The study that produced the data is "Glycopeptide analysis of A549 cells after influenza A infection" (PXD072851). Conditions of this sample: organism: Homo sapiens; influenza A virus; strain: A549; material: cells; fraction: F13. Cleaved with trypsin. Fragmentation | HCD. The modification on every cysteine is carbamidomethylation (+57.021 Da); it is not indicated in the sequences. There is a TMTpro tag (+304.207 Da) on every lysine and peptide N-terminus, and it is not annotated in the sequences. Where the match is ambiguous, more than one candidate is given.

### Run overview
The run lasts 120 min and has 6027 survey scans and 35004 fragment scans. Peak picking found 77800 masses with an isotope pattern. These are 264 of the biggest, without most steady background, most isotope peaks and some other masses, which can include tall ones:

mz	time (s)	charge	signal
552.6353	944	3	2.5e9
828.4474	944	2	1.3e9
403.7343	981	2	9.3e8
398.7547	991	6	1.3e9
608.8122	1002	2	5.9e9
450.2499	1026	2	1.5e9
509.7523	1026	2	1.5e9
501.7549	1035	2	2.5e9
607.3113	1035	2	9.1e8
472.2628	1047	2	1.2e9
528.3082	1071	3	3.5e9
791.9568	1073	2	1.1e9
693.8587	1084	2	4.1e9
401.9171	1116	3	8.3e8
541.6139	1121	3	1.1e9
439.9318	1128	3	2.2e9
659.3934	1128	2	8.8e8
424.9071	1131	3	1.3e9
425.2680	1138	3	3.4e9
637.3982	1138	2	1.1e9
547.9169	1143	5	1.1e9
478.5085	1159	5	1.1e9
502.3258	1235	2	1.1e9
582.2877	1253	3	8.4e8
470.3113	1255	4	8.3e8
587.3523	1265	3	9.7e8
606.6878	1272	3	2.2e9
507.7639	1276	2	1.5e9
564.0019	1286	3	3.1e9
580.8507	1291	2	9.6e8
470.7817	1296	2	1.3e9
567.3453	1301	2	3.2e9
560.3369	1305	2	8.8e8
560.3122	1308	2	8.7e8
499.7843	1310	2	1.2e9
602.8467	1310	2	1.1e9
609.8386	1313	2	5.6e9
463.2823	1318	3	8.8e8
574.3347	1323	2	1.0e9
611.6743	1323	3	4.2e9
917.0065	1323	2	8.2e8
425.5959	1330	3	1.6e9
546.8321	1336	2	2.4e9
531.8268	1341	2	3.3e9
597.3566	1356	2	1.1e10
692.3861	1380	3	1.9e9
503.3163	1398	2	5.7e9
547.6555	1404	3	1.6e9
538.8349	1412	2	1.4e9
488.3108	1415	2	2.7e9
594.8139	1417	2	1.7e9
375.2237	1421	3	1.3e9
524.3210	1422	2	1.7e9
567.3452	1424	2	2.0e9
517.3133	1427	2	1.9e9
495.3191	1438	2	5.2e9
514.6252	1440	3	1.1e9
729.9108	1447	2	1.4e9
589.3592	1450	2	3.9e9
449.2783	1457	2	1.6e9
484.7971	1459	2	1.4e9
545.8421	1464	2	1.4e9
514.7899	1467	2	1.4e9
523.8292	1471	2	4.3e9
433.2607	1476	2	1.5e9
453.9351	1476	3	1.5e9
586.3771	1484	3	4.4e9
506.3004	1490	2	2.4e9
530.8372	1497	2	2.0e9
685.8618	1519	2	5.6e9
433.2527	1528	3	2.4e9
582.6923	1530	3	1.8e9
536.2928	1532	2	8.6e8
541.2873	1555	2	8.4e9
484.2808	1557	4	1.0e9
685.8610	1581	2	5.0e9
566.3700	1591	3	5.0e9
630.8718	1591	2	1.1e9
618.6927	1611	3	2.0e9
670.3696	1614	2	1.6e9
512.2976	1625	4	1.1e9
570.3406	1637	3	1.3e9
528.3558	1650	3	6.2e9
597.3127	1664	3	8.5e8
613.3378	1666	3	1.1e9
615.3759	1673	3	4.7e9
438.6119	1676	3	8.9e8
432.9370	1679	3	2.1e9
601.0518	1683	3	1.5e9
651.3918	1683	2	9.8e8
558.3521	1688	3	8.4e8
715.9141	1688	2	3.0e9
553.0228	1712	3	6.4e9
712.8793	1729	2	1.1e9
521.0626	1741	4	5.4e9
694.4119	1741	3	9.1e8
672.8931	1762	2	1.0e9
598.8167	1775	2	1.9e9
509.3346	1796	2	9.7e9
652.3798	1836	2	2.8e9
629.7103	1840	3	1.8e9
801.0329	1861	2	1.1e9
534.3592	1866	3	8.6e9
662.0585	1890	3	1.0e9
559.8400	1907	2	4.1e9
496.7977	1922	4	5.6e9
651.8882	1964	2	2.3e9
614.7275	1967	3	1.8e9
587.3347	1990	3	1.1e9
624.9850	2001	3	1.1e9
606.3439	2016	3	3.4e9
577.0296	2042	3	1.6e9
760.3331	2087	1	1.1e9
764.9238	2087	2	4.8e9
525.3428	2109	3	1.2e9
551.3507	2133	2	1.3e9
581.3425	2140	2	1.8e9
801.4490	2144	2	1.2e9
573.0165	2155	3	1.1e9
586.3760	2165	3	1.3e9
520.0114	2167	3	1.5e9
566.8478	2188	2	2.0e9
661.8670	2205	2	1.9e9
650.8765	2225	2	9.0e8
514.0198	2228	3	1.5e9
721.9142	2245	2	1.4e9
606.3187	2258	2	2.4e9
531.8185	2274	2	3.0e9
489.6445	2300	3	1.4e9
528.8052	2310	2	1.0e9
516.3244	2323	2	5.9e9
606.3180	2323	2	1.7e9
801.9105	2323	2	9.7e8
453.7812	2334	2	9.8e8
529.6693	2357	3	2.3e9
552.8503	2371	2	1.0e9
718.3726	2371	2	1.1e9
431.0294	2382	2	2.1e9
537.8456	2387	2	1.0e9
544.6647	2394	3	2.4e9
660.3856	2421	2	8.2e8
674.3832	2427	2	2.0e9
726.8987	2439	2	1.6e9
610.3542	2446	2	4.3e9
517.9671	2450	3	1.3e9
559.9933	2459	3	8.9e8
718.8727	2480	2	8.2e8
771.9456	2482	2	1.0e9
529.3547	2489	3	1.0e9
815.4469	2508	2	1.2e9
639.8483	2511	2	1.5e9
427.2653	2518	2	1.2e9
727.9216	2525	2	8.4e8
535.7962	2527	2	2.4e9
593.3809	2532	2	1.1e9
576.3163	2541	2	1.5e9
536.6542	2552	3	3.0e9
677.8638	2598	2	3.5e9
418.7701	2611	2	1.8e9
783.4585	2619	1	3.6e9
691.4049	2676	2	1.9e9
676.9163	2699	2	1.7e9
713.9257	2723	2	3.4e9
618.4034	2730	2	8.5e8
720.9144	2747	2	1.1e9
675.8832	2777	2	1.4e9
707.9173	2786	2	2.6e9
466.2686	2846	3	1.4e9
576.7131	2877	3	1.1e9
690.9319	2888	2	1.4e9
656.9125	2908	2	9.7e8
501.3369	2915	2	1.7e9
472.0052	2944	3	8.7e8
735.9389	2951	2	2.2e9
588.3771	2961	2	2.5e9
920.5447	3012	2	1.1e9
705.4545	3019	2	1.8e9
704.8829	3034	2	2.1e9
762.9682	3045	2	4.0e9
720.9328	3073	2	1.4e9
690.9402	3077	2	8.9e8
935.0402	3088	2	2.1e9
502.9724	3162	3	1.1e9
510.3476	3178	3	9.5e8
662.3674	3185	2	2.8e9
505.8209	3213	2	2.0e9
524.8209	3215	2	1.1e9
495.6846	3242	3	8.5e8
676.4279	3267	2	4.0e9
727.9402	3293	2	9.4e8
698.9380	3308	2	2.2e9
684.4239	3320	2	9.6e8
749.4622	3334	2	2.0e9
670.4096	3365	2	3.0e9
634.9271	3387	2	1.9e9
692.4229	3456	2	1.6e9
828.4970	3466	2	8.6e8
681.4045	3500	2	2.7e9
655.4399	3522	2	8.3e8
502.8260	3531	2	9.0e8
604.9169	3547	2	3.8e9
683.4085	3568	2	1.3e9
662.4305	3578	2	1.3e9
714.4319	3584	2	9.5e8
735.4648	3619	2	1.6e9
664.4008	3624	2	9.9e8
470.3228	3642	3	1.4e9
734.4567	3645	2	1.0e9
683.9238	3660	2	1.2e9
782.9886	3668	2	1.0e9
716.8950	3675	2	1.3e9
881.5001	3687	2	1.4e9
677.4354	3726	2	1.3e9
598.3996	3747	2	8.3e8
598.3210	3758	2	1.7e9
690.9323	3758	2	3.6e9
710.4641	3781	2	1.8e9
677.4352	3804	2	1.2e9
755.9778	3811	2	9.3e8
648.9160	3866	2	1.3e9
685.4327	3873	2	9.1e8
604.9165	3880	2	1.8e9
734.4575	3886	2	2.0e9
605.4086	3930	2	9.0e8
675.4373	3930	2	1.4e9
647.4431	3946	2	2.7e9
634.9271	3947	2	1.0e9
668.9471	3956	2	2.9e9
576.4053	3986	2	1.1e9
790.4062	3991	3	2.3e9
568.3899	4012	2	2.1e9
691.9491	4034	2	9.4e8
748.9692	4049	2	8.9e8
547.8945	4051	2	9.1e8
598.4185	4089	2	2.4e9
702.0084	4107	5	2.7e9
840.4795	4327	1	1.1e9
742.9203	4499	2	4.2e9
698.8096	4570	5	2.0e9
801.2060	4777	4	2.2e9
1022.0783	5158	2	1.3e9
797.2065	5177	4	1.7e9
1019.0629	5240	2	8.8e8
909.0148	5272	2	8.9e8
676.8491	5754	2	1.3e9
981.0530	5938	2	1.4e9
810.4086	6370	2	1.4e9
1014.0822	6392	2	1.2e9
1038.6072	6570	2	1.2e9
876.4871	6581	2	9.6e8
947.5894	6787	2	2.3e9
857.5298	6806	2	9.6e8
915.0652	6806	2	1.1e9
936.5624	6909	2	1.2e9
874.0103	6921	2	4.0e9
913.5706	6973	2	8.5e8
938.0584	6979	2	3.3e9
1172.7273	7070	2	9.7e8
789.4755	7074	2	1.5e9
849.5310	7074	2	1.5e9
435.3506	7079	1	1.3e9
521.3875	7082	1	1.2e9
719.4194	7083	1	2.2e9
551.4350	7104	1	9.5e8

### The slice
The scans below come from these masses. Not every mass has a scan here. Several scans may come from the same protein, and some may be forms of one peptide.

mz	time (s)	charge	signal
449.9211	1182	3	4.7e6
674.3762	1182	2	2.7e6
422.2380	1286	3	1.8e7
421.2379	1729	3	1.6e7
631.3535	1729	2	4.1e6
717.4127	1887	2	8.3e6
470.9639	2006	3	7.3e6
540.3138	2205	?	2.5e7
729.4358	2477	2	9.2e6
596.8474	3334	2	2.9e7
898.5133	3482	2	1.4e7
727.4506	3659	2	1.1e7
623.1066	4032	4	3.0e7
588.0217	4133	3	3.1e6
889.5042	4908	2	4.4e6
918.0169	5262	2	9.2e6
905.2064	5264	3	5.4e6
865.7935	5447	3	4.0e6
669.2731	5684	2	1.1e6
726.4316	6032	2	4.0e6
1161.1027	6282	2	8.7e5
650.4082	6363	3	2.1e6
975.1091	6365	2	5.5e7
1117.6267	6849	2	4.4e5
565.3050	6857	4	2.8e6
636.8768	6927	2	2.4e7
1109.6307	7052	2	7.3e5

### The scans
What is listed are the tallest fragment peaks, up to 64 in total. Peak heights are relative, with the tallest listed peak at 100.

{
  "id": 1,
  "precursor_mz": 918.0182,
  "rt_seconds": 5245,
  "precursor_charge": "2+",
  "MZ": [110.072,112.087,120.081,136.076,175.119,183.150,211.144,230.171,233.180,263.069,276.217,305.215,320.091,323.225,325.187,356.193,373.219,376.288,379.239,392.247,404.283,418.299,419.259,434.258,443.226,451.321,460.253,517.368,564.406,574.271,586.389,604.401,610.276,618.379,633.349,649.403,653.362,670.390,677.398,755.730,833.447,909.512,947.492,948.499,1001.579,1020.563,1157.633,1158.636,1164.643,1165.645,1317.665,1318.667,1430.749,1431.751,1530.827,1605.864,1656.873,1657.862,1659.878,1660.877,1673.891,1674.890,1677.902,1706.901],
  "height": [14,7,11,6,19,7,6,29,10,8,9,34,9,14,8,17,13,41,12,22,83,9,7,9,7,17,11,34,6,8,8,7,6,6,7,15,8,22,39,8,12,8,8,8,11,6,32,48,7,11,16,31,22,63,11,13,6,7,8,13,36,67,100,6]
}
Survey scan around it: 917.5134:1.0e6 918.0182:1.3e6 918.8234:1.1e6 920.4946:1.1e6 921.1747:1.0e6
Proposed peptides:
#1 VLCPINYPLSPTR picked at isotope +1 (confidence 99%)
Protein: E3 ubiquitin-protein ligase TRIM47 (TRIM47, Q96LD4)
Peaks accounted for: 112.087: R-NH3 immonium; 136.076: Y immonium; 175.119: y1+; 305.215: whole tag; 325.187: int PIN; 356.193: y3-NH3+; 373.219: y3+; 376.288: a1+; 404.283: b1+; 443.226: y4-NH3+; 460.253: y4+; 517.368: b2+; 649.403: a3+; 653.362: y6-NH3+; 670.390: y6+; 677.398: b3+; 833.447: y7+; 947.492: y8+; 948.499: y8+ isotope; 1001.579: b6+; 1157.633: y10+; 1158.636: y10+ isotope; 1164.643: b7+; 1165.645: b7+ isotope; 1317.665: y11+; 1318.667: y11+ isotope; 1430.749: y12+; 1431.751: y12+ isotope

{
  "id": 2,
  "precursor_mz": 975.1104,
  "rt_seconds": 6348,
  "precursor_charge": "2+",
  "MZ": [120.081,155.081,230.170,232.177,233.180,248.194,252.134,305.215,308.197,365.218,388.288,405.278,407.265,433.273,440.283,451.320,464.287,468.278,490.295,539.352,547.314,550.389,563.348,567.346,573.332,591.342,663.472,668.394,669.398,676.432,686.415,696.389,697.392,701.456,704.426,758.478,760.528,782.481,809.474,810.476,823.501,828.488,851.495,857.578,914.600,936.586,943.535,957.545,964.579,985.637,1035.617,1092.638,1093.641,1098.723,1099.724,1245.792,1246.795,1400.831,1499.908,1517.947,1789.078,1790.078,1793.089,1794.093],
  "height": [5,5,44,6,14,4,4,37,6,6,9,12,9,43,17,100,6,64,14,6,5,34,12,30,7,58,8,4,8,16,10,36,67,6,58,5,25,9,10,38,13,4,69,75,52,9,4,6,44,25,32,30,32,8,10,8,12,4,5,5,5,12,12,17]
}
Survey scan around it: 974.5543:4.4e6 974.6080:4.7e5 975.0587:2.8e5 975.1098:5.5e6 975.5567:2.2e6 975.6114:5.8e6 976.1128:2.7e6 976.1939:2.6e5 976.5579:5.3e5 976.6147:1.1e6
Proposed peptides:
#1 QGTIFLAGPPLVK (confidence 99%)
Protein: Methylcrotonoyl-CoA carboxylase beta chain, mitochondrial (MCCC2, Q9HCC0)
Peaks accounted for: 120.081: F immonium; 155.081: int GP; 252.134: int GPP; 305.215: whole tag; 308.197: int PPL; 365.218: int GPPL; 405.278: a1+; 407.265: int PPLV; 433.273: b1+; 451.320: y1+; 490.295: b2+; 550.389: y2+; 563.348: a3+; 573.332: b3-H2O+; 591.342: b3+; 663.472: y3+; 676.432: a4+; 686.415: b4-H2O+; 704.426: b4+; 760.528: y4+; 823.501: a5+; 851.495: b5+; 857.578: y5+; 914.600: y6+; 936.586: a6+; 964.579: b6+; 985.637: y7+; 1035.617: b7+; 1092.638: b8+; 1093.641: b8+ isotope; 1098.723: y8+; 1099.724: y8+ isotope; 1245.792: y9+; 1246.795: y9+ isotope; 1499.908: y12-NH3+

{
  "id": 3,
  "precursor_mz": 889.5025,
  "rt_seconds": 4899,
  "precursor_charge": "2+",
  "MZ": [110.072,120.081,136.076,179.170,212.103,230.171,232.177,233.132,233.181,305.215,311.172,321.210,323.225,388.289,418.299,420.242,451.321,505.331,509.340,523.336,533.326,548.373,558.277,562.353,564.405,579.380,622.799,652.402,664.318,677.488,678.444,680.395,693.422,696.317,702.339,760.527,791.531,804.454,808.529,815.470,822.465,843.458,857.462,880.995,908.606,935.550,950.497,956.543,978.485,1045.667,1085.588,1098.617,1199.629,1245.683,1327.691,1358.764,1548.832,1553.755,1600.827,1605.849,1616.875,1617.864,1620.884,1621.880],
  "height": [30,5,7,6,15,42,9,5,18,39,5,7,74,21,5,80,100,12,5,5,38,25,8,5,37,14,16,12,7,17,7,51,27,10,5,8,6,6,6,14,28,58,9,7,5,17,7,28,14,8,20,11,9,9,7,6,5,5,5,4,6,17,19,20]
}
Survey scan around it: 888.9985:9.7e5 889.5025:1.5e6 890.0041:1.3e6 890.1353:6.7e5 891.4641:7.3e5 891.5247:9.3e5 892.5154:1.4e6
Proposed peptides:
#1 DIFYIENQK (confidence 99%)
Protein: Phosphorylated adapter RNA export protein (PHAX, Q9H814)
Peaks accounted for: 120.081: F immonium; 136.076: Y immonium; 305.215: whole tag; 420.242: b1+; 451.321: y1+; 505.331: a2+; 533.326: b2+; 562.353: y2-NH3+; 579.380: y2+; 652.402: a3+; 680.395: b3+; 693.422: y3+; 804.454: y4-H2O+; 822.465: y4+; 843.458: b4+; 880.995: prec-NH3++; 935.550: y5+; 956.543: b5+; 1085.588: b6+; 1098.617: y6+; 1199.629: b7+; 1245.683: y7+; 1327.691: b8+; 1358.764: y8+

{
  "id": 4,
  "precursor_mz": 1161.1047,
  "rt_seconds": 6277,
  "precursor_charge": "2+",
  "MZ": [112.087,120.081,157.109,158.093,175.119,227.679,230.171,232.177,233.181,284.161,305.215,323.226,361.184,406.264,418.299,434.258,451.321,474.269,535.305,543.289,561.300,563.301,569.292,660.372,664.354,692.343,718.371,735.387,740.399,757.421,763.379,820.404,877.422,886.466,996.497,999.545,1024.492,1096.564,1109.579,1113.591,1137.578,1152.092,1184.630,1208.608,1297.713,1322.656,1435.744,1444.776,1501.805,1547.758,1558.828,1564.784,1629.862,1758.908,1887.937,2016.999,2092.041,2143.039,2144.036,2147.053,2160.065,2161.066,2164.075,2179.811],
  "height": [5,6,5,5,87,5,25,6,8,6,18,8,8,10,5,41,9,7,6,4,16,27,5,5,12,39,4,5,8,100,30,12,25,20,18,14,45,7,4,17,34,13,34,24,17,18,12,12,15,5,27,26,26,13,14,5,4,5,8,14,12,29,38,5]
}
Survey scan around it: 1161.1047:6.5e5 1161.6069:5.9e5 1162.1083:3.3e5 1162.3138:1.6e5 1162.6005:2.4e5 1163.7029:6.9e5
Proposed peptides:
#1 EEEAGGFIANLEPVSLADR (confidence 99%)
Protein: Exosome complex component RRP4 (EXOSC2, Q13868)
Peaks accounted for: 112.087: R-NH3 immonium; 120.081: F immonium; 157.109: y1-H2O+; 158.093: y1-NH3+; 175.119: y1+; 284.161: int PVS; 305.215: whole tag; 361.184: y3+; 406.264: a1+; 434.258: b1+; 474.269: y4+; 535.305: a2+; 543.289: y5-H2O+; 561.300: y5+; 563.301: b2+; 660.372: y6+; 664.354: a3+; 692.343: b3+; 735.387: a4+; 740.399: y7-NH3+; 757.421: y7+; 763.379: b4+; 820.404: b5+; 877.422: b6+; 886.466: y8+; 996.497: a7+; 999.545: y9+; 1024.492: b7+; 1096.564: y10-NH3+; 1109.579: a8+; 1113.591: y10+; 1137.578: b8+; 1152.092: prec-H2O++; 1184.630: y11+; 1208.608: b9+; 1297.713: y12+; 1322.656: b10+; 1435.744: b11+; 1444.776: y13+; 1501.805: y14+; 1547.758: b12-NH3+; 1558.828: y15+; 1564.784: b12+; 1629.862: y16+; 1758.908: y17+; 1887.937: y18+

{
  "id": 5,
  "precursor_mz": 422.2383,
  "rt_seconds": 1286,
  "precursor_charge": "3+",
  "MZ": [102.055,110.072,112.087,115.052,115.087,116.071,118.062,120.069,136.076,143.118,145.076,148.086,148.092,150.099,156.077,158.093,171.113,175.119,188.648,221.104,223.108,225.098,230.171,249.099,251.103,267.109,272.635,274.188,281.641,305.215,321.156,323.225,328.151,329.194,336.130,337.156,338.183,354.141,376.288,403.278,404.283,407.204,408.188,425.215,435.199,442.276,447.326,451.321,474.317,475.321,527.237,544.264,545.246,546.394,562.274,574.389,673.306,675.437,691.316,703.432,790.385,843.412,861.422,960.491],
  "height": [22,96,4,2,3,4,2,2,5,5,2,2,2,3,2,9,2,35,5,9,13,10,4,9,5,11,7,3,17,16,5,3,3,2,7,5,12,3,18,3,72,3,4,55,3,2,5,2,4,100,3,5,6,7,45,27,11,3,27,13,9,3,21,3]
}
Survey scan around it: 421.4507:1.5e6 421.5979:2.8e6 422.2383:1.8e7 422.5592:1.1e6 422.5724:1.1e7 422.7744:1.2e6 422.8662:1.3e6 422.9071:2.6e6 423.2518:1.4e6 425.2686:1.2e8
Proposed peptides:
#1 VAVEHSYR (confidence 99%)
Protein: Zinc finger protein 574 (ZNF574, Q6ZN55)
Peaks accounted for: 102.055: E immonium; 110.072: H immonium; 112.087: R-NH3 immonium; 136.076: Y immonium; 143.118: int AV-CO; 158.093: y1-NH3+; 171.113: int AV; 175.119: y1+; 223.108: int SY-CO; 225.098: int HS; 249.099: int EH-H2O; 251.103: int SY; 267.109: int EH; 272.635: y4-H2O++; 281.641: y4++; 305.215: whole tag; 321.156: y2-NH3+; 336.130: int EHS-H2O; 337.156: y5-H2O++; 338.183: y2+; 354.141: int EHS; 376.288: a1+; 404.283: b1+; 407.204: y3-H2O+; 408.188: y3-NH3+; 425.215: y3+; 447.326: a2+; 475.321: b2+; 544.264: y4-H2O+; 545.246: y4-NH3+; 546.394: a3+; 562.274: y4+; 574.389: b3+; 673.306: y5-H2O+; 675.437: a4+; 691.316: y5+; 703.432: b4+; 790.385: y6+; 843.412: y7-H2O+; 861.422: y7+

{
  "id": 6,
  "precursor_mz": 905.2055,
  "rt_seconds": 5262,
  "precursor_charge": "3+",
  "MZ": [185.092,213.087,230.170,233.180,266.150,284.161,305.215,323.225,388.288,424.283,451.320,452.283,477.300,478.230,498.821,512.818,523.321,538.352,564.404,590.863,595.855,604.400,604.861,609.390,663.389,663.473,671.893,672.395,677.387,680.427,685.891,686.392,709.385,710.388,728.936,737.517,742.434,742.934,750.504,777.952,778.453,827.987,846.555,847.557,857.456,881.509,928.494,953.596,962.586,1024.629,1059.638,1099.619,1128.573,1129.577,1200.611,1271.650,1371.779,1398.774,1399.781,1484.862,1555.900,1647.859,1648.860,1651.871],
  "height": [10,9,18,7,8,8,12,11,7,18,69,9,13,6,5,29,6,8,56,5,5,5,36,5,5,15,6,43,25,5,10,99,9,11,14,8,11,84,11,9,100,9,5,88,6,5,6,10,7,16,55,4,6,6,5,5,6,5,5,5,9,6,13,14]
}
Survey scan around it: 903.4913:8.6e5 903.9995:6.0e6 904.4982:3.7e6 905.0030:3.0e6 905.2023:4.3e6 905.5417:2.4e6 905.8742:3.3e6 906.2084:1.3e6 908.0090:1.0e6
Proposed peptides:
#1 KSEAPSYIAVPDPSVLK (confidence 99%)
Protein: Sex comb on midleg-like protein 2 (SCML2, Q9UQR0)
Peaks accounted for: 185.092: int PS; 213.087: int PD; 266.150: int PSV-H2O; 284.161: int PSV; 305.215: whole tag; 424.283: y5++; 451.320: y1+; 477.300: b3++; 512.818: b4++; 564.404: y2+; 595.855: b6-H2O++; 604.861: b6++; 663.473: y3+; 677.387: b7-H2O++; 686.392: b7++; 737.517: b1+; 742.934: b8++; 750.504: y4+; 778.453: b9++; 827.987: b10++; 847.557: y5+; 953.596: b3+; 962.586: y6+; 1024.629: b4+; 1059.638: y7+; 1371.779: b7+; 1484.862: b8+; 1555.900: b9+

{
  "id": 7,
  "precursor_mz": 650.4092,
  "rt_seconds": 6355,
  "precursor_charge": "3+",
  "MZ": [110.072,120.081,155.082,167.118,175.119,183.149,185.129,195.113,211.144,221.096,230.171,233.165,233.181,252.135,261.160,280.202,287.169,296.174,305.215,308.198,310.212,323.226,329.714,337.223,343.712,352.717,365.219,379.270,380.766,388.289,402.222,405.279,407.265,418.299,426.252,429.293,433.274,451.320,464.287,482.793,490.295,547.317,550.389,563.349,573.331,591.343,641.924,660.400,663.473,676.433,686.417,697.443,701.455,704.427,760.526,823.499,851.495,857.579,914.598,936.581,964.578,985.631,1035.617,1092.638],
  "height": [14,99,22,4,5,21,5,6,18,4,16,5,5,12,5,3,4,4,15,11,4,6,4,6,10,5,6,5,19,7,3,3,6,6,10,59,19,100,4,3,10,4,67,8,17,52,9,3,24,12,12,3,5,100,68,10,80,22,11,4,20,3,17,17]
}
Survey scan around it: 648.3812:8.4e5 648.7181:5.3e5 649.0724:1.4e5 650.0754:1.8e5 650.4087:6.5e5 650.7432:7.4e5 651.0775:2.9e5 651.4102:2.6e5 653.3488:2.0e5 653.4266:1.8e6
The same neutral mass as scan 2, in a different charge state and at about the same time. The peaks in common include that scan's b8+, y1+, y2+, y3+, y4+, y5+, y6+ and y7+.
Proposed peptides:
#1 QGTIFLAGPPLVK (confidence 99%)
Protein: Methylcrotonoyl-CoA carboxylase beta chain, mitochondrial (MCCC2, Q9HCC0)
Peaks accounted for: 120.081: F immonium; 155.082: int GP; 167.118: int PP-CO; 183.149: int PL-CO; 185.129: int LA; 195.113: int PP; 211.144: int PL; 233.165: int IF-CO; 252.135: int GPP; 261.160: int IF; 305.215: whole tag; 308.198: int PPL; 310.212: int PLV; 365.219: int GPPL; 380.766: y4++; 405.279: a1+; 407.265: int PPLV; 429.293: y5++; 433.274: b1+; 451.320: y1+; 490.295: b2+; 550.389: y2+; 563.349: a3+; 573.331: b3-H2O+; 591.343: b3+; 663.473: y3+; 676.433: a4+; 686.417: b4-H2O+; 704.427: b4+; 760.526: y4+; 823.499: a5+; 851.495: b5+; 857.579: y5+; 914.598: y6+; 936.581: a6+; 964.578: b6+; 985.631: y7+; 1035.617: b7+; 1092.638: b8+

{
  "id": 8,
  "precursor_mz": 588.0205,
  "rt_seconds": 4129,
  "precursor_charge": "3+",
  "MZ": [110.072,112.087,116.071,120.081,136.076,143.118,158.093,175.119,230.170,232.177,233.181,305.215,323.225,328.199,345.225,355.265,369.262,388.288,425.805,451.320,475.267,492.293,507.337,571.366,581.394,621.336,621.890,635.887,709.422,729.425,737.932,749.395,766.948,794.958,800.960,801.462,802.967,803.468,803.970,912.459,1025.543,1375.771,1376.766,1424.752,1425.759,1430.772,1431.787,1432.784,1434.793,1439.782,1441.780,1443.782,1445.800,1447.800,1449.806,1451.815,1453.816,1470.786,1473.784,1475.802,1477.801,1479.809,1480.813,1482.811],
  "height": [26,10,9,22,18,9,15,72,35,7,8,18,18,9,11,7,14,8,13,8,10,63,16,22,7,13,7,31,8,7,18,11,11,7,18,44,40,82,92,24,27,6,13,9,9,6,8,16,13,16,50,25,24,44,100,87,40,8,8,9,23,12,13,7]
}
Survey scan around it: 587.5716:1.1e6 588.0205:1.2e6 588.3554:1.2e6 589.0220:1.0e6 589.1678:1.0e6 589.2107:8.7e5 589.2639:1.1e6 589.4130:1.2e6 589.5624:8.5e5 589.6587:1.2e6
Proposed peptides:
#1 KLYQEFGIR (confidence 99%)
Protein: Mitochondrial carnitine/acylcarnitine carrier protein (SLC25A20, O43772)
Peaks accounted for: 112.087: R-NH3 immonium; 120.081: F immonium; 136.076: Y immonium; 158.093: y1-NH3+; 175.119: y1+; 305.215: whole tag; 328.199: y3-NH3+; 345.225: y3+; 369.262: b1++; 425.805: b2++; 475.267: y4-NH3+; 492.293: y4+; 507.337: b3++; 571.366: b4++; 621.336: y5+; 635.887: b5++; 709.422: b6++; 729.425: b7-NH3++; 737.932: b7++; 749.395: y6+; 912.459: y7+; 1025.543: y8+

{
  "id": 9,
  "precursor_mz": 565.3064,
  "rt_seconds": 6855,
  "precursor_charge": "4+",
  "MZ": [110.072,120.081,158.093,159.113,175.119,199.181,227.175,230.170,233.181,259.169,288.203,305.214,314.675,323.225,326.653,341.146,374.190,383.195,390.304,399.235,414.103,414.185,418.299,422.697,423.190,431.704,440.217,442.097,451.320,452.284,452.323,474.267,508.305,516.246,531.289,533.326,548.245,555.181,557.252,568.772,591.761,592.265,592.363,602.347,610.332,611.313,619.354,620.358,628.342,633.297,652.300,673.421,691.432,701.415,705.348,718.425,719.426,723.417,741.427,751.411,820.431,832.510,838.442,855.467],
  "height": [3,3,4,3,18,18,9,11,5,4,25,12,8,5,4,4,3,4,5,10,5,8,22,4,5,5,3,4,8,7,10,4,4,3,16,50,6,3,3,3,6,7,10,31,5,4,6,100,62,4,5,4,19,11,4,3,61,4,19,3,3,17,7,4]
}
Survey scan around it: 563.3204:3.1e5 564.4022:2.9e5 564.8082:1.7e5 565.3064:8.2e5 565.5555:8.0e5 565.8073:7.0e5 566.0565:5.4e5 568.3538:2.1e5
Proposed peptides: unknown

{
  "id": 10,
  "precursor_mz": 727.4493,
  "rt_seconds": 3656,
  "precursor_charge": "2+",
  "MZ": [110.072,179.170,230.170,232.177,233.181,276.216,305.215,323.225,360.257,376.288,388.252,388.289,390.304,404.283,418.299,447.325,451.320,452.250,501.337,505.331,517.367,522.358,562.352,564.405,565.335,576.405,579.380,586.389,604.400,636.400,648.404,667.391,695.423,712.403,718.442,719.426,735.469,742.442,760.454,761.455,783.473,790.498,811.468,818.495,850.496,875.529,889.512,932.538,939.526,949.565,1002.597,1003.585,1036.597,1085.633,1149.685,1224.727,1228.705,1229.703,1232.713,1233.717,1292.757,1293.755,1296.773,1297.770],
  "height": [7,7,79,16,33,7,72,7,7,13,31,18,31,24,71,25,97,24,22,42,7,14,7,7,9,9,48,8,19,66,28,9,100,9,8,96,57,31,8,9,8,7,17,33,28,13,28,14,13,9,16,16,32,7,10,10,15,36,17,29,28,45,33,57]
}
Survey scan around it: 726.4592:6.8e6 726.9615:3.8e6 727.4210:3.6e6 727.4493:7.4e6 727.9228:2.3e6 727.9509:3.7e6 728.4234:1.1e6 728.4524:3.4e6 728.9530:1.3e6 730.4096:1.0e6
Proposed peptides:
#1 LSVDVGGAK (confidence 99%)
Protein: Proton-coupled zinc antiporter SLC30A5 (SLC30A5, Q8TAD4)
Peaks accounted for: 305.215: whole tag; 390.304: a1+; 418.299: b1+; 451.320: y1+; 505.331: b2+; 522.358: y2+; 562.352: y3-NH3+; 576.405: a3+; 579.380: y3+; 586.389: b3-H2O+; 604.400: b3+; 636.400: y4+; 718.442: prec-H2O++; 719.426: b4+; 735.469: y5+; 790.498: a5+; 818.495: b5+; 850.496: y6+; 932.538: b7+; 949.565: y7+; 1003.585: b8+; 1036.597: y8+

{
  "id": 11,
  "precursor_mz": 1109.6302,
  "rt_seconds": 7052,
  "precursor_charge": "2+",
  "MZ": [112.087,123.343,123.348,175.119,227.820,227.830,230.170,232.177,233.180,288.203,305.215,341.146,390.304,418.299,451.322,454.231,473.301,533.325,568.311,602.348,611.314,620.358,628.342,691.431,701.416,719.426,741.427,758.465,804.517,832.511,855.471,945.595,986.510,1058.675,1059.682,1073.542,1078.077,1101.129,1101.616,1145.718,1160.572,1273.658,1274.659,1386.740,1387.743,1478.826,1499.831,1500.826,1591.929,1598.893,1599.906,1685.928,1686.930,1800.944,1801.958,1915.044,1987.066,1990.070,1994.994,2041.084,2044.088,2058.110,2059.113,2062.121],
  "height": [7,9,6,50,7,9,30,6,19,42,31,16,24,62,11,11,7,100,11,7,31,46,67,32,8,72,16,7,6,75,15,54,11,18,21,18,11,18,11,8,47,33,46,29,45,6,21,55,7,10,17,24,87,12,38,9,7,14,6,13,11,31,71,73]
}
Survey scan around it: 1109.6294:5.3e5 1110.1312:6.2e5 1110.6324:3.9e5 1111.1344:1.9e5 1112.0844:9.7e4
Proposed peptides:
#1 LDSVLLLSSMNLPGGELR (confidence 99%)
Protein: Exosome complex component RRP4 (EXOSC2, Q13868)
Peaks accounted for: 112.087: R-NH3 immonium; 175.119: y1+; 288.203: y2+; 305.215: whole tag; 341.146: int PGGE; 390.304: a1+; 418.299: b1+; 454.231: int PGGEL; 533.325: b2+; 602.348: b3-H2O+; 611.314: y6-NH3+; 620.358: b3+; 628.342: y6+; 691.431: a4+; 701.416: b4-H2O+; 719.426: b4+; 741.427: y7+; 804.517: a5+; 832.511: b5+; 855.471: y8+; 945.595: b6+; 986.510: y9+; 1058.675: b7+; 1059.682: b7+ isotope; 1073.542: y10+; 1145.718: b8+; 1160.572: y11+; 1273.658: y12+; 1274.659: y12+ isotope; 1386.740: y13+; 1387.743: y13+ isotope; 1499.831: y14+; 1598.893: y15+; 1599.906: y15+ isotope; 1685.928: y16+; 1800.944: y17+

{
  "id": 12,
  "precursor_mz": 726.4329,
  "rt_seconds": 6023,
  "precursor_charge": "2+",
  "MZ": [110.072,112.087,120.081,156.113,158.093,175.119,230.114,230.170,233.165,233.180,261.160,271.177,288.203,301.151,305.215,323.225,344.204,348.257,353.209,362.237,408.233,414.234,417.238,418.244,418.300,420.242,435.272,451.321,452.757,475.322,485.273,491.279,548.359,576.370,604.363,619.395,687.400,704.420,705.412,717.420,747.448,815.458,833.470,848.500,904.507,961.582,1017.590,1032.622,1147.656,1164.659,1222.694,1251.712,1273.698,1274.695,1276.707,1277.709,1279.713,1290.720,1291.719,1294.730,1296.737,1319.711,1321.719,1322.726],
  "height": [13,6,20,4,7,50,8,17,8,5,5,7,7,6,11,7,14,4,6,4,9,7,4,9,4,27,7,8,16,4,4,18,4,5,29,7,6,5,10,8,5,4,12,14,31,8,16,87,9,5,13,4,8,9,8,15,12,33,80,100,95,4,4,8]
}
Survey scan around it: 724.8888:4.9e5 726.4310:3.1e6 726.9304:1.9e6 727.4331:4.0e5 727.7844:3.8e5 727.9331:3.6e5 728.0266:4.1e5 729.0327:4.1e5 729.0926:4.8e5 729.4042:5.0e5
Proposed peptides:
#1 DAITQALFLR (confidence 99%)
Protein: WD repeat-containing protein 3 (WDR3, Q9UNX4)
Peaks accounted for: 112.087: R-NH3 immonium; 120.081: F immonium; 158.093: y1-NH3+; 175.119: y1+; 230.114: int TQ; 233.165: int LF-CO; 261.160: int LF; 271.177: y2-NH3+; 288.203: y2+; 301.151: int TQA; 305.215: whole tag; 414.234: int AITQ; 418.244: y3-NH3+; 420.242: b1+; 435.272: y3+; 491.279: b2+; 548.359: y4+; 576.370: a3+; 604.363: b3+; 619.395: y5+; 687.400: b4-H2O+; 705.412: b4+; 717.420: prec-H2O++; 747.448: y6+; 815.458: b5-H2O+; 833.470: b5+; 848.500: y7+; 904.507: b6+; 961.582: y8+; 1017.590: b7+; 1032.622: y9+; 1164.659: b8+

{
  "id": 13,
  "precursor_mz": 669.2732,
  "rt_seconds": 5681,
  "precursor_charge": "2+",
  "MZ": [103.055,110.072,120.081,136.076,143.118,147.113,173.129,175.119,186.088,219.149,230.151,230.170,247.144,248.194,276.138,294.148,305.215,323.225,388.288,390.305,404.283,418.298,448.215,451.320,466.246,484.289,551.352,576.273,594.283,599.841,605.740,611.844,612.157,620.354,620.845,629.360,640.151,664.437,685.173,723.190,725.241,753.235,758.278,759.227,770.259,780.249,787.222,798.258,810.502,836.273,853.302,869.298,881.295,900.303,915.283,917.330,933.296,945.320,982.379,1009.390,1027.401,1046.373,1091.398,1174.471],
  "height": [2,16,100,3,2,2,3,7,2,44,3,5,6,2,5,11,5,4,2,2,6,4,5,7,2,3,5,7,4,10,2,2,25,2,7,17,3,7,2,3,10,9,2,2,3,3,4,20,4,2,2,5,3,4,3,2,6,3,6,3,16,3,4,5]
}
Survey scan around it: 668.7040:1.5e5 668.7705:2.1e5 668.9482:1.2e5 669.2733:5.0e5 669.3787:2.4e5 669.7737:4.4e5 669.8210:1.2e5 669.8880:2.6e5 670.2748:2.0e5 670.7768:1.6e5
Proposed peptides: no peptide assigned

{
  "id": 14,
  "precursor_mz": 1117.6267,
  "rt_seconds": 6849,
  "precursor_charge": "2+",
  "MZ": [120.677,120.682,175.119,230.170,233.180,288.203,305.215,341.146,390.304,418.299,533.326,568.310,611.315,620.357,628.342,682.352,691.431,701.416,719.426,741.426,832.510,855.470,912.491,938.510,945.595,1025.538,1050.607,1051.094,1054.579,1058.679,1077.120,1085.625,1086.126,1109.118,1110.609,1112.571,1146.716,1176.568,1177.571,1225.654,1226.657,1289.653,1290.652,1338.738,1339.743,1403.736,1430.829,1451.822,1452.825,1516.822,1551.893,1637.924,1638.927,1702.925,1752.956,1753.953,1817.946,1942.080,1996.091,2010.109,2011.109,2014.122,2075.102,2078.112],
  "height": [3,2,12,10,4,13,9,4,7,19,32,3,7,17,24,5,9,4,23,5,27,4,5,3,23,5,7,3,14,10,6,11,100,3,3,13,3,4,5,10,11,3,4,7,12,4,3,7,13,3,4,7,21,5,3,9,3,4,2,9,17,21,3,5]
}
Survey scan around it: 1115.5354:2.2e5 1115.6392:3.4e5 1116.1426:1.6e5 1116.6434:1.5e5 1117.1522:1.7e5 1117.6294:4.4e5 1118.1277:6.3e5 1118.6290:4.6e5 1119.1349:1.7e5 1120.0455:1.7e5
Relative to scan 11, this peptide measures about 15.99 Da heavier. Recurring here: scan 11's b5+, b6+, b7+, y1+, y2+, y6+, y7+ and y8+. Shifted by that mass: that scan's y11+ to 1176.568, y12+ to 1289.653.
Proposed peptides:
#1 LDSVLLLSSM(+15.99)NLPGGELR (confidence 99%)
Protein: Exosome complex component RRP4 (EXOSC2, Q13868)
Peaks accounted for: 175.119: y1+; 288.203: y2+; 305.215: whole tag; 341.146: int PGGE; 390.304: a1+; 418.299: b1+; 533.326: b2+; 611.315: y6-NH3+; 620.357: b3+; 628.342: y6+; 691.431: a4+; 701.416: b4-H2O+; 719.426: b4+; 741.426: y7+; 832.510: b5+; 855.470: y8+; 938.510: y9-CH4SO+; 945.595: b6+; 1025.538: y10-CH4SO+; 1058.679: b7+; 1085.625: prec-CH4SO++; 1109.118: prec-NH3++; 1112.571: y11-CH4SO+; 1176.568: y11+; 1177.571: y11+ isotope; 1225.654: y12-CH4SO+; 1226.657: y12-CH4SO+ isotope; 1289.653: y12+; 1290.652: y12+ isotope; 1338.738: y13-CH4SO+; 1451.822: y14-CH4SO+; 1637.924: y16-CH4SO+; 1752.956: y17-CH4SO+

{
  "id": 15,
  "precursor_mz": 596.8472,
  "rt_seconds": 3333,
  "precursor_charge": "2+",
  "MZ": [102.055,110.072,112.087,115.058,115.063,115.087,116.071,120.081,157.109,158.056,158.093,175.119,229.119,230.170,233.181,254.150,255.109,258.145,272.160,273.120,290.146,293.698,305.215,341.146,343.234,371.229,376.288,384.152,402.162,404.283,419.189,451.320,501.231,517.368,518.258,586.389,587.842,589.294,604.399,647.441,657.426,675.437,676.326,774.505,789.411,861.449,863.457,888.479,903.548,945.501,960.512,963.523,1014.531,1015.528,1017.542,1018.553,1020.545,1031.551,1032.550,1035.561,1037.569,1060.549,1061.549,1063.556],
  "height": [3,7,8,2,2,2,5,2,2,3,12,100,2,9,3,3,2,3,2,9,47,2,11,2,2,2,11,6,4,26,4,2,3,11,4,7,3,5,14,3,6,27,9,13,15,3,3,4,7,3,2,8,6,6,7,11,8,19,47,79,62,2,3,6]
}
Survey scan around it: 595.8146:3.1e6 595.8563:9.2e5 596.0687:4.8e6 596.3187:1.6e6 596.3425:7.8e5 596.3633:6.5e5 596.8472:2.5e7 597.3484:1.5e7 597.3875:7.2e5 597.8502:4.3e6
Proposed peptides:
#1 VLSAVEDR (confidence 99%)
Protein: E3 ubiquitin-protein ligase TRIM47 (TRIM47, Q96LD4)
Peaks accounted for: 102.055: E immonium; 112.087: R-NH3 immonium; 157.109: y1-H2O+; 158.093: y1-NH3+; 175.119: y1+; 229.119: int VE; 254.150: int LSA-H2O; 258.145: int SAV; 272.160: int LSA; 273.120: y2-NH3+; 290.146: y2+; 305.215: whole tag; 371.229: int LSAV; 376.288: a1+; 402.162: y3-NH3+; 404.283: b1+; 419.189: y3+; 501.231: y4-NH3+; 517.368: b2+; 518.258: y4+; 586.389: b3-H2O+; 587.842: prec-H2O++; 589.294: y5+; 604.399: b3+; 647.441: a4+; 657.426: b4-H2O+; 675.437: b4+; 676.326: y6+; 774.505: b5+; 789.411: y7+; 903.548: b6+

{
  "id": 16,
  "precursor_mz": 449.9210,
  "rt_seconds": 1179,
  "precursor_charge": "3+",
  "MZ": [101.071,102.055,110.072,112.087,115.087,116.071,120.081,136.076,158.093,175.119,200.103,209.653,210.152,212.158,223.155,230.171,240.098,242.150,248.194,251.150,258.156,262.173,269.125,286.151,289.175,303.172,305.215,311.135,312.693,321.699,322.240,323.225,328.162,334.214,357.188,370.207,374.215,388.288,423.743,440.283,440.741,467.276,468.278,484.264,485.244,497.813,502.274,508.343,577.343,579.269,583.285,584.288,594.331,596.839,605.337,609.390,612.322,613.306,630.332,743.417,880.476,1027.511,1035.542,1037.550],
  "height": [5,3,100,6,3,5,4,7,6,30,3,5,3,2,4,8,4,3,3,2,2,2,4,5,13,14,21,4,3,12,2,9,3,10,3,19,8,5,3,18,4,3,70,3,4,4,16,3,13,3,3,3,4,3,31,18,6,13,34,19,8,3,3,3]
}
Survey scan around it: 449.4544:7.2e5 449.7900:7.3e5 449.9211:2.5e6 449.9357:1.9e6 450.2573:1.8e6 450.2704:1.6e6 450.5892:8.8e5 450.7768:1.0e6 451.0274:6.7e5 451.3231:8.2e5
Proposed peptides:
#1 YHIQQAQR (confidence 99%)
Protein: Microphthalmia-associated transcription factor (MITF, O75030)
Peaks accounted for: 101.071: Q immonium; 110.072: H immonium; 112.087: R-NH3 immonium; 136.076: Y immonium; 158.093: y1-NH3+; 175.119: y1+; 200.103: int QA; 223.155: int HI-CO; 242.150: int IQ; 251.150: int HI; 286.151: y2-NH3+; 305.215: whole tag; 328.162: int QQA; 357.188: y3-NH3+; 370.207: int IQQ; 374.215: y3+; 423.743: b4++; 440.283: a1+; 440.741: y7++; 468.278: b1+; 484.264: y4-H2O+; 485.244: y4-NH3+; 502.274: y4+; 577.343: a2+; 605.337: b2+; 613.306: y5-NH3+; 630.332: y5+; 743.417: y6+; 880.476: y7+

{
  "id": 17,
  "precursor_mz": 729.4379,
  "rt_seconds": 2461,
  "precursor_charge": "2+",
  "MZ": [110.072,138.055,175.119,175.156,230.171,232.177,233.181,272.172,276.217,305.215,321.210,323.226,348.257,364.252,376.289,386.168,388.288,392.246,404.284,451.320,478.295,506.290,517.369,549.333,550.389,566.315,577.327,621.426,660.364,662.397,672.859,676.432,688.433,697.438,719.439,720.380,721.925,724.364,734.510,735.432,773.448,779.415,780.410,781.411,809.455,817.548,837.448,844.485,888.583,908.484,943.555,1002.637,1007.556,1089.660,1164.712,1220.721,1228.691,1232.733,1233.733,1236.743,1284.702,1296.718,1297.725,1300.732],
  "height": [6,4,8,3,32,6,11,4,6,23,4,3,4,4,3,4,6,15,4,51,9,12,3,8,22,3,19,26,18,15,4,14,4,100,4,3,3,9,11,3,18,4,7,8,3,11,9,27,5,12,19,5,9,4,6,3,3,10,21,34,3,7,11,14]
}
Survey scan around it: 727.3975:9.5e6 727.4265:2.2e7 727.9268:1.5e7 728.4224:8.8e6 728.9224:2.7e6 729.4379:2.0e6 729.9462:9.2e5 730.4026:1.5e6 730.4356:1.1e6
Proposed peptides:
#1 SNAM(+15.99)LAVK (confidence 99%)
Protein: Kelch domain-containing protein 4 (KLHDC4, Q8TBB5)
Peaks accounted for: 305.215: whole tag; 364.252: a1+; 392.246: b1+; 451.320: y1+; 478.295: a2+; 506.290: b2+; 549.333: a3+; 550.389: y2+; 577.327: b3+; 621.426: y3+; 660.364: b4-CH4SO+; 697.438: prec-CH4SO++; 724.364: b4+; 734.510: y4+; 773.448: b5-CH4SO+; 809.455: a5+; 817.548: y5-CH4SO+; 837.448: b5+; 844.485: b6-CH4SO+; 888.583: y6-CH4SO+; 908.484: b6+; 943.555: b7-CH4SO+; 1007.556: b7+

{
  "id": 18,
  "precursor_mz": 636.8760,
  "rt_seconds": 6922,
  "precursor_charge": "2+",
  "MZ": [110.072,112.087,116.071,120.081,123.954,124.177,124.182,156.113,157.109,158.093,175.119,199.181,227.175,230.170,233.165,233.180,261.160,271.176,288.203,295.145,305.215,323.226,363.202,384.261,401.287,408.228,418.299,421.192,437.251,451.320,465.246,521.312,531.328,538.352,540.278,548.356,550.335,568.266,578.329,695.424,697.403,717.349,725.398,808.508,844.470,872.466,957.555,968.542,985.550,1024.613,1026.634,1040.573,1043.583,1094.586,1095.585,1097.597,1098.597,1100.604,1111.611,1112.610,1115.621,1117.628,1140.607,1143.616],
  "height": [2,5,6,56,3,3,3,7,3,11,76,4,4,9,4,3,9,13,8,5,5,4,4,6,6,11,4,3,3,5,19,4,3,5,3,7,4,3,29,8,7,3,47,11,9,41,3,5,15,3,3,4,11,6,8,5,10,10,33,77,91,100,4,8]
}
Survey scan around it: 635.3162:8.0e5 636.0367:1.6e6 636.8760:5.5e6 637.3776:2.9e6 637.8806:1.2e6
Proposed peptides:
#1 CLFFLLR (confidence 99%)
Protein: WD repeat-containing protein 3 (WDR3, Q9UNX4)
Peaks accounted for: 112.087: R-NH3 immonium; 120.081: F immonium; 157.109: y1-H2O+; 158.093: y1-NH3+; 175.119: y1+; 199.181: int LL-CO; 227.175: int LL; 233.165: int LF-CO; 261.160: int LF; 271.176: y2-NH3+; 288.203: y2+; 295.145: int FF; 305.215: whole tag; 384.261: y3-NH3+; 401.287: y3+; 408.228: int LFF; 437.251: a1+; 465.246: b1+; 521.312: int LFFL; 531.328: y4-NH3+; 548.356: y4+; 550.335: a2+; 578.329: b2+; 695.424: y5+; 697.403: a3+; 725.398: b3+; 808.508: y6+; 844.470: a4+; 872.466: b4+; 957.555: a5+; 985.550: b5+

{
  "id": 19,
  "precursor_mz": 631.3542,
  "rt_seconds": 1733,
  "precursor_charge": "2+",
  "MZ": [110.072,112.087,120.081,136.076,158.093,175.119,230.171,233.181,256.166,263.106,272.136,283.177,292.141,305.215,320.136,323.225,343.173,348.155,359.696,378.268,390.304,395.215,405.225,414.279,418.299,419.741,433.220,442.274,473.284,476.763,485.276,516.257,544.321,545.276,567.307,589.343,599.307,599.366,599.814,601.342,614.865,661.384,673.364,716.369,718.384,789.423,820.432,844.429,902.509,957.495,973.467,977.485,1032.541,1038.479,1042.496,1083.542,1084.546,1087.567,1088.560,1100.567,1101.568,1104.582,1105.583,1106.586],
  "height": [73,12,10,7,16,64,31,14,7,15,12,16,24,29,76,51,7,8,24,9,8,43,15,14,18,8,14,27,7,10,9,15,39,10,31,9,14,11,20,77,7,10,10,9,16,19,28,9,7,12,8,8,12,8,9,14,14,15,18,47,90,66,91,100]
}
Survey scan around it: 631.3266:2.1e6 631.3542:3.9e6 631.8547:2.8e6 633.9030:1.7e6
Proposed peptides:
#1 HFEALANR (confidence 99%)
Protein: Protein transport protein Sec23A (SEC23A, Q15436)
Peaks accounted for: 110.072: H immonium; 112.087: R-NH3 immonium; 120.081: F immonium; 158.093: y1-NH3+; 175.119: y1+; 256.166: int ALA; 272.136: y2-NH3+; 305.215: whole tag; 343.173: y3-NH3+; 348.155: int FEA; 395.215: b4++; 414.279: a1+; 442.274: b1+; 473.284: y4+; 544.321: y5+; 589.343: b2+; 673.364: y6+; 718.384: b3+; 789.423: b4+; 820.432: y7+; 902.509: b5+

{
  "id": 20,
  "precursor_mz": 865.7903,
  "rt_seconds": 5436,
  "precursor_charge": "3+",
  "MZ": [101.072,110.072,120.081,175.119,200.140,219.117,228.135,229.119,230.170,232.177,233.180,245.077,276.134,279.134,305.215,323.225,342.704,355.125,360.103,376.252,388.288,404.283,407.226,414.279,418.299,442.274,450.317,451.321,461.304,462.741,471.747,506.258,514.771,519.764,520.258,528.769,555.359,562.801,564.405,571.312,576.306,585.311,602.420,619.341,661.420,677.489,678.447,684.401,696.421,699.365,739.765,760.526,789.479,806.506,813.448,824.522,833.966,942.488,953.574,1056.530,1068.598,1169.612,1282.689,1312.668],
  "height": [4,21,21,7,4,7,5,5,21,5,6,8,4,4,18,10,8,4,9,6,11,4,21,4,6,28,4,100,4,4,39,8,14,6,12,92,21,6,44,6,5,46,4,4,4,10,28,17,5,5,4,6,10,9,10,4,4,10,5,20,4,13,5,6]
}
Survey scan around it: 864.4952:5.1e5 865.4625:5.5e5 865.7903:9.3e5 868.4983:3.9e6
Proposed peptides:
#1 HIEEENLIDEDFQNLK picked at isotope +1 (confidence 99%)
Protein: Mucin-13 (MUC13, Q9H3R2)
Peaks accounted for: 101.072: Q immonium; 110.072: H immonium; 120.081: F immonium; 200.140: int NL-CO; 228.135: int NL; 229.119: int ID; 245.077: int DE; 276.134: int FQ; 305.215: whole tag; 342.704: b3++; 360.103: int DED; 407.226: b4++; 414.279: a1+; 442.274: b1+; 451.321: y1+; 462.741: b5-H2O++; 471.747: b5++; 519.764: b6-H2O++; 520.258: b6-NH3++; 528.769: b6++; 555.359: b2+; 564.405: y2+; 576.306: b7-H2O++; 585.311: b7++; 661.420: y3-NH3+; 678.447: y3+; 684.401: b3+; 699.365: b9++; 789.479: y4-NH3+; 806.506: y4+; 813.448: b4+; 942.488: b5+; 953.574: y5+; 1056.530: b6+; 1068.598: y6+; 1169.612: b7+; 1282.689: b8+; 1312.668: y8+

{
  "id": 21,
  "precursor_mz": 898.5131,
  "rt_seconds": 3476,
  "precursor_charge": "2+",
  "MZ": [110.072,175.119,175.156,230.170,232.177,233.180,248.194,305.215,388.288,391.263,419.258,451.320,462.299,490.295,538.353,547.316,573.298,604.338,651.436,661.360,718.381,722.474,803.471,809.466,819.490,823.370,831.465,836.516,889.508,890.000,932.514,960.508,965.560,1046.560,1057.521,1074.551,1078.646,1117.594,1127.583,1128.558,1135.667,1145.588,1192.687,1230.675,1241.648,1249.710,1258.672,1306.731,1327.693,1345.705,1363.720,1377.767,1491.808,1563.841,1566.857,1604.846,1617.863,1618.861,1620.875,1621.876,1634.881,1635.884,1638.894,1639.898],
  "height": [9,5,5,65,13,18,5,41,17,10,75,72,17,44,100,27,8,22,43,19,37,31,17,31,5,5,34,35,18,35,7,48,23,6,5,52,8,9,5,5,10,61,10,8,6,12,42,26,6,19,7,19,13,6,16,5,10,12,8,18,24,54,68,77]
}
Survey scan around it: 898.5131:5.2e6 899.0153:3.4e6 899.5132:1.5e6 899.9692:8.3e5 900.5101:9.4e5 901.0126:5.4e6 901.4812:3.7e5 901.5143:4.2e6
Proposed peptides:
#1 NAGGGGLENALSK (confidence 99%)
Protein: Immunity-related GTPase family Q protein (IRGQ, Q8WZA9)
Peaks accounted for: 305.215: whole tag; 391.263: a1+; 419.258: b1+; 451.320: y1+; 462.299: a2+; 490.295: b2+; 538.353: y2+; 547.316: b3+; 604.338: b4+; 651.436: y3+; 661.360: b5+; 718.381: b6+; 722.474: y4+; 803.471: a7+; 819.490: y5-NH3+; 831.465: b7+; 836.516: y5+; 889.508: prec-H2O++; 890.000: prec-NH3++; 932.514: a8+; 960.508: b8+; 965.560: y6+; 1046.560: a9+; 1057.521: b9-NH3+; 1074.551: b9+; 1078.646: y7+; 1117.594: a10+; 1127.583: b10-H2O+; 1128.558: b10-NH3+; 1135.667: y8+; 1145.588: b10+; 1192.687: y9+; 1230.675: a11+; 1241.648: b11-NH3+; 1249.710: y10+; 1258.672: b11+; 1306.731: y11+; 1327.693: b12-H2O+; 1345.705: b12+; 1377.767: y12+

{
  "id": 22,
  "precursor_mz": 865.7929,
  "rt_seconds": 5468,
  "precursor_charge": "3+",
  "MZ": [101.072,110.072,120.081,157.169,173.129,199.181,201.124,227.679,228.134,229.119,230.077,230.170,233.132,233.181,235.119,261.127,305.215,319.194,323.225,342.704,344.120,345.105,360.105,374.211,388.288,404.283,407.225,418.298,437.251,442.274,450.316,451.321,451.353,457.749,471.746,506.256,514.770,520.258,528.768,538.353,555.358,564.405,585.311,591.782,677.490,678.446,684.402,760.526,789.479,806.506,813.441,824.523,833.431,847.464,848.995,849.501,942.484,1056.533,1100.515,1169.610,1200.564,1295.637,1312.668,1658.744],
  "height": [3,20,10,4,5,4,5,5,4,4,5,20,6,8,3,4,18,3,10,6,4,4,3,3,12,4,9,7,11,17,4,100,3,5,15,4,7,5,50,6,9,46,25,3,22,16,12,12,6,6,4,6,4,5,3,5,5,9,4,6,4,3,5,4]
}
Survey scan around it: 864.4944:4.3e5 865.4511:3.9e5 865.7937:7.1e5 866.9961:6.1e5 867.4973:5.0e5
Proposed peptides:
#1 HIEEENLIDEDFQNLK picked at isotope +1 (confidence 99%)
Protein: Mucin-13 (MUC13, Q9H3R2)
Peaks accounted for: 101.072: Q immonium; 110.072: H immonium; 120.081: F immonium; 201.124: int ID-CO; 228.134: int NL; 229.119: int ID; 305.215: whole tag; 342.704: b3++; 360.105: int DED; 407.225: b4++; 442.274: b1+; 451.321: y1+; 471.746: b5++; 520.258: b6-NH3++; 528.768: b6++; 555.358: b2+; 564.405: y2+; 585.311: b7++; 678.446: y3+; 684.402: b3+; 789.479: y4-NH3+; 806.506: y4+; 813.441: b4+; 942.484: b5+; 1056.533: b6+; 1169.610: b7+; 1295.637: y8-NH3+; 1312.668: y8+

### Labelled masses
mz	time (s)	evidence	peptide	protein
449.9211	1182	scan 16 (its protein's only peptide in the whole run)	YHIQQAQR	MITF (rests on one peptide)
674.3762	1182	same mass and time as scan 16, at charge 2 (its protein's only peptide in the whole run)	YHIQQAQR	MITF (rests on one peptide)
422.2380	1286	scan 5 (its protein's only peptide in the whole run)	VAVEHSYR	ZNF574 (rests on one peptide)
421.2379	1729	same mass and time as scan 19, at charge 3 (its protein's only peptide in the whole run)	HFEALANR	SEC23A (rests on one peptide)
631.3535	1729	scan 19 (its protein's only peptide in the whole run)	HFEALANR	SEC23A (rests on one peptide)
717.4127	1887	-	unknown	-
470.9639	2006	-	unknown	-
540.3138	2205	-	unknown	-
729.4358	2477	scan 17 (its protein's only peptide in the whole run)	SNAM(+15.99)LAVK	KLHDC4 (rests on one peptide)
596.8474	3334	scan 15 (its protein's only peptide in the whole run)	VLSAVEDR	TRIM47 (rests on one peptide)
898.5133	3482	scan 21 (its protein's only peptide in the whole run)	NAGGGGLENALSK	IRGQ (rests on one peptide)
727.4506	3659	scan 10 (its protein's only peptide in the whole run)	LSVDVGGAK	SLC30A5 (rests on one peptide)
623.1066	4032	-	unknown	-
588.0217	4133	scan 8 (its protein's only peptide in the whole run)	KLYQEFGIR	SLC25A20 (rests on one peptide)
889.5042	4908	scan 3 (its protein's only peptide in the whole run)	DIFYIENQK	PHAX (rests on one peptide)
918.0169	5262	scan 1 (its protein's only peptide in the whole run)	VLCPINYPLSPTR picked at isotope +1	TRIM47 (rests on one peptide)
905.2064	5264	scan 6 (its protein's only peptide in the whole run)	KSEAPSYIAVPDPSVLK	SCML2 (rests on one peptide)
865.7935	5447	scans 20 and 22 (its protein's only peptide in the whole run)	HIEEENLIDEDFQNLK picked at isotope +1	MUC13 (rests on one peptide)
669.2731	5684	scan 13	unknown	-
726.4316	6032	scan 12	DAITQALFLR	WDR3
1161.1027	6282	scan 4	EEEAGGFIANLEPVSLADR	EXOSC2
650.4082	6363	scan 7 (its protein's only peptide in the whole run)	QGTIFLAGPPLVK	MCCC2 (rests on one peptide)
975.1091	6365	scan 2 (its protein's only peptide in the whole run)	QGTIFLAGPPLVK	MCCC2 (rests on one peptide)
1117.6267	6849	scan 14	LDSVLLLSSM(+15.99)NLPGGELR	EXOSC2
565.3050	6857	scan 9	unknown	-
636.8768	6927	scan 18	CLFFLLR	WDR3
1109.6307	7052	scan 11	LDSVLLLSSMNLPGGELR	EXOSC2

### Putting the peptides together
- Scans 1 and 15: 2 peptides of E3 ubiquitin-protein ligase TRIM47 (TRIM47, Q96LD4). These scans cover residues 231-238 and 452-464 of its 638 residues.
- Scans 4, 11 and 14: 2 peptides of Exosome complex component RRP4 (EXOSC2, Q13868). These scans cover residues 104-121 and 213-231 of its 293 residues.
- Scans 12 and 18: 2 peptides of WD repeat-containing protein 3 (WDR3, Q9UNX4). These scans cover residues 150-159 and 855-861 of its 943 residues.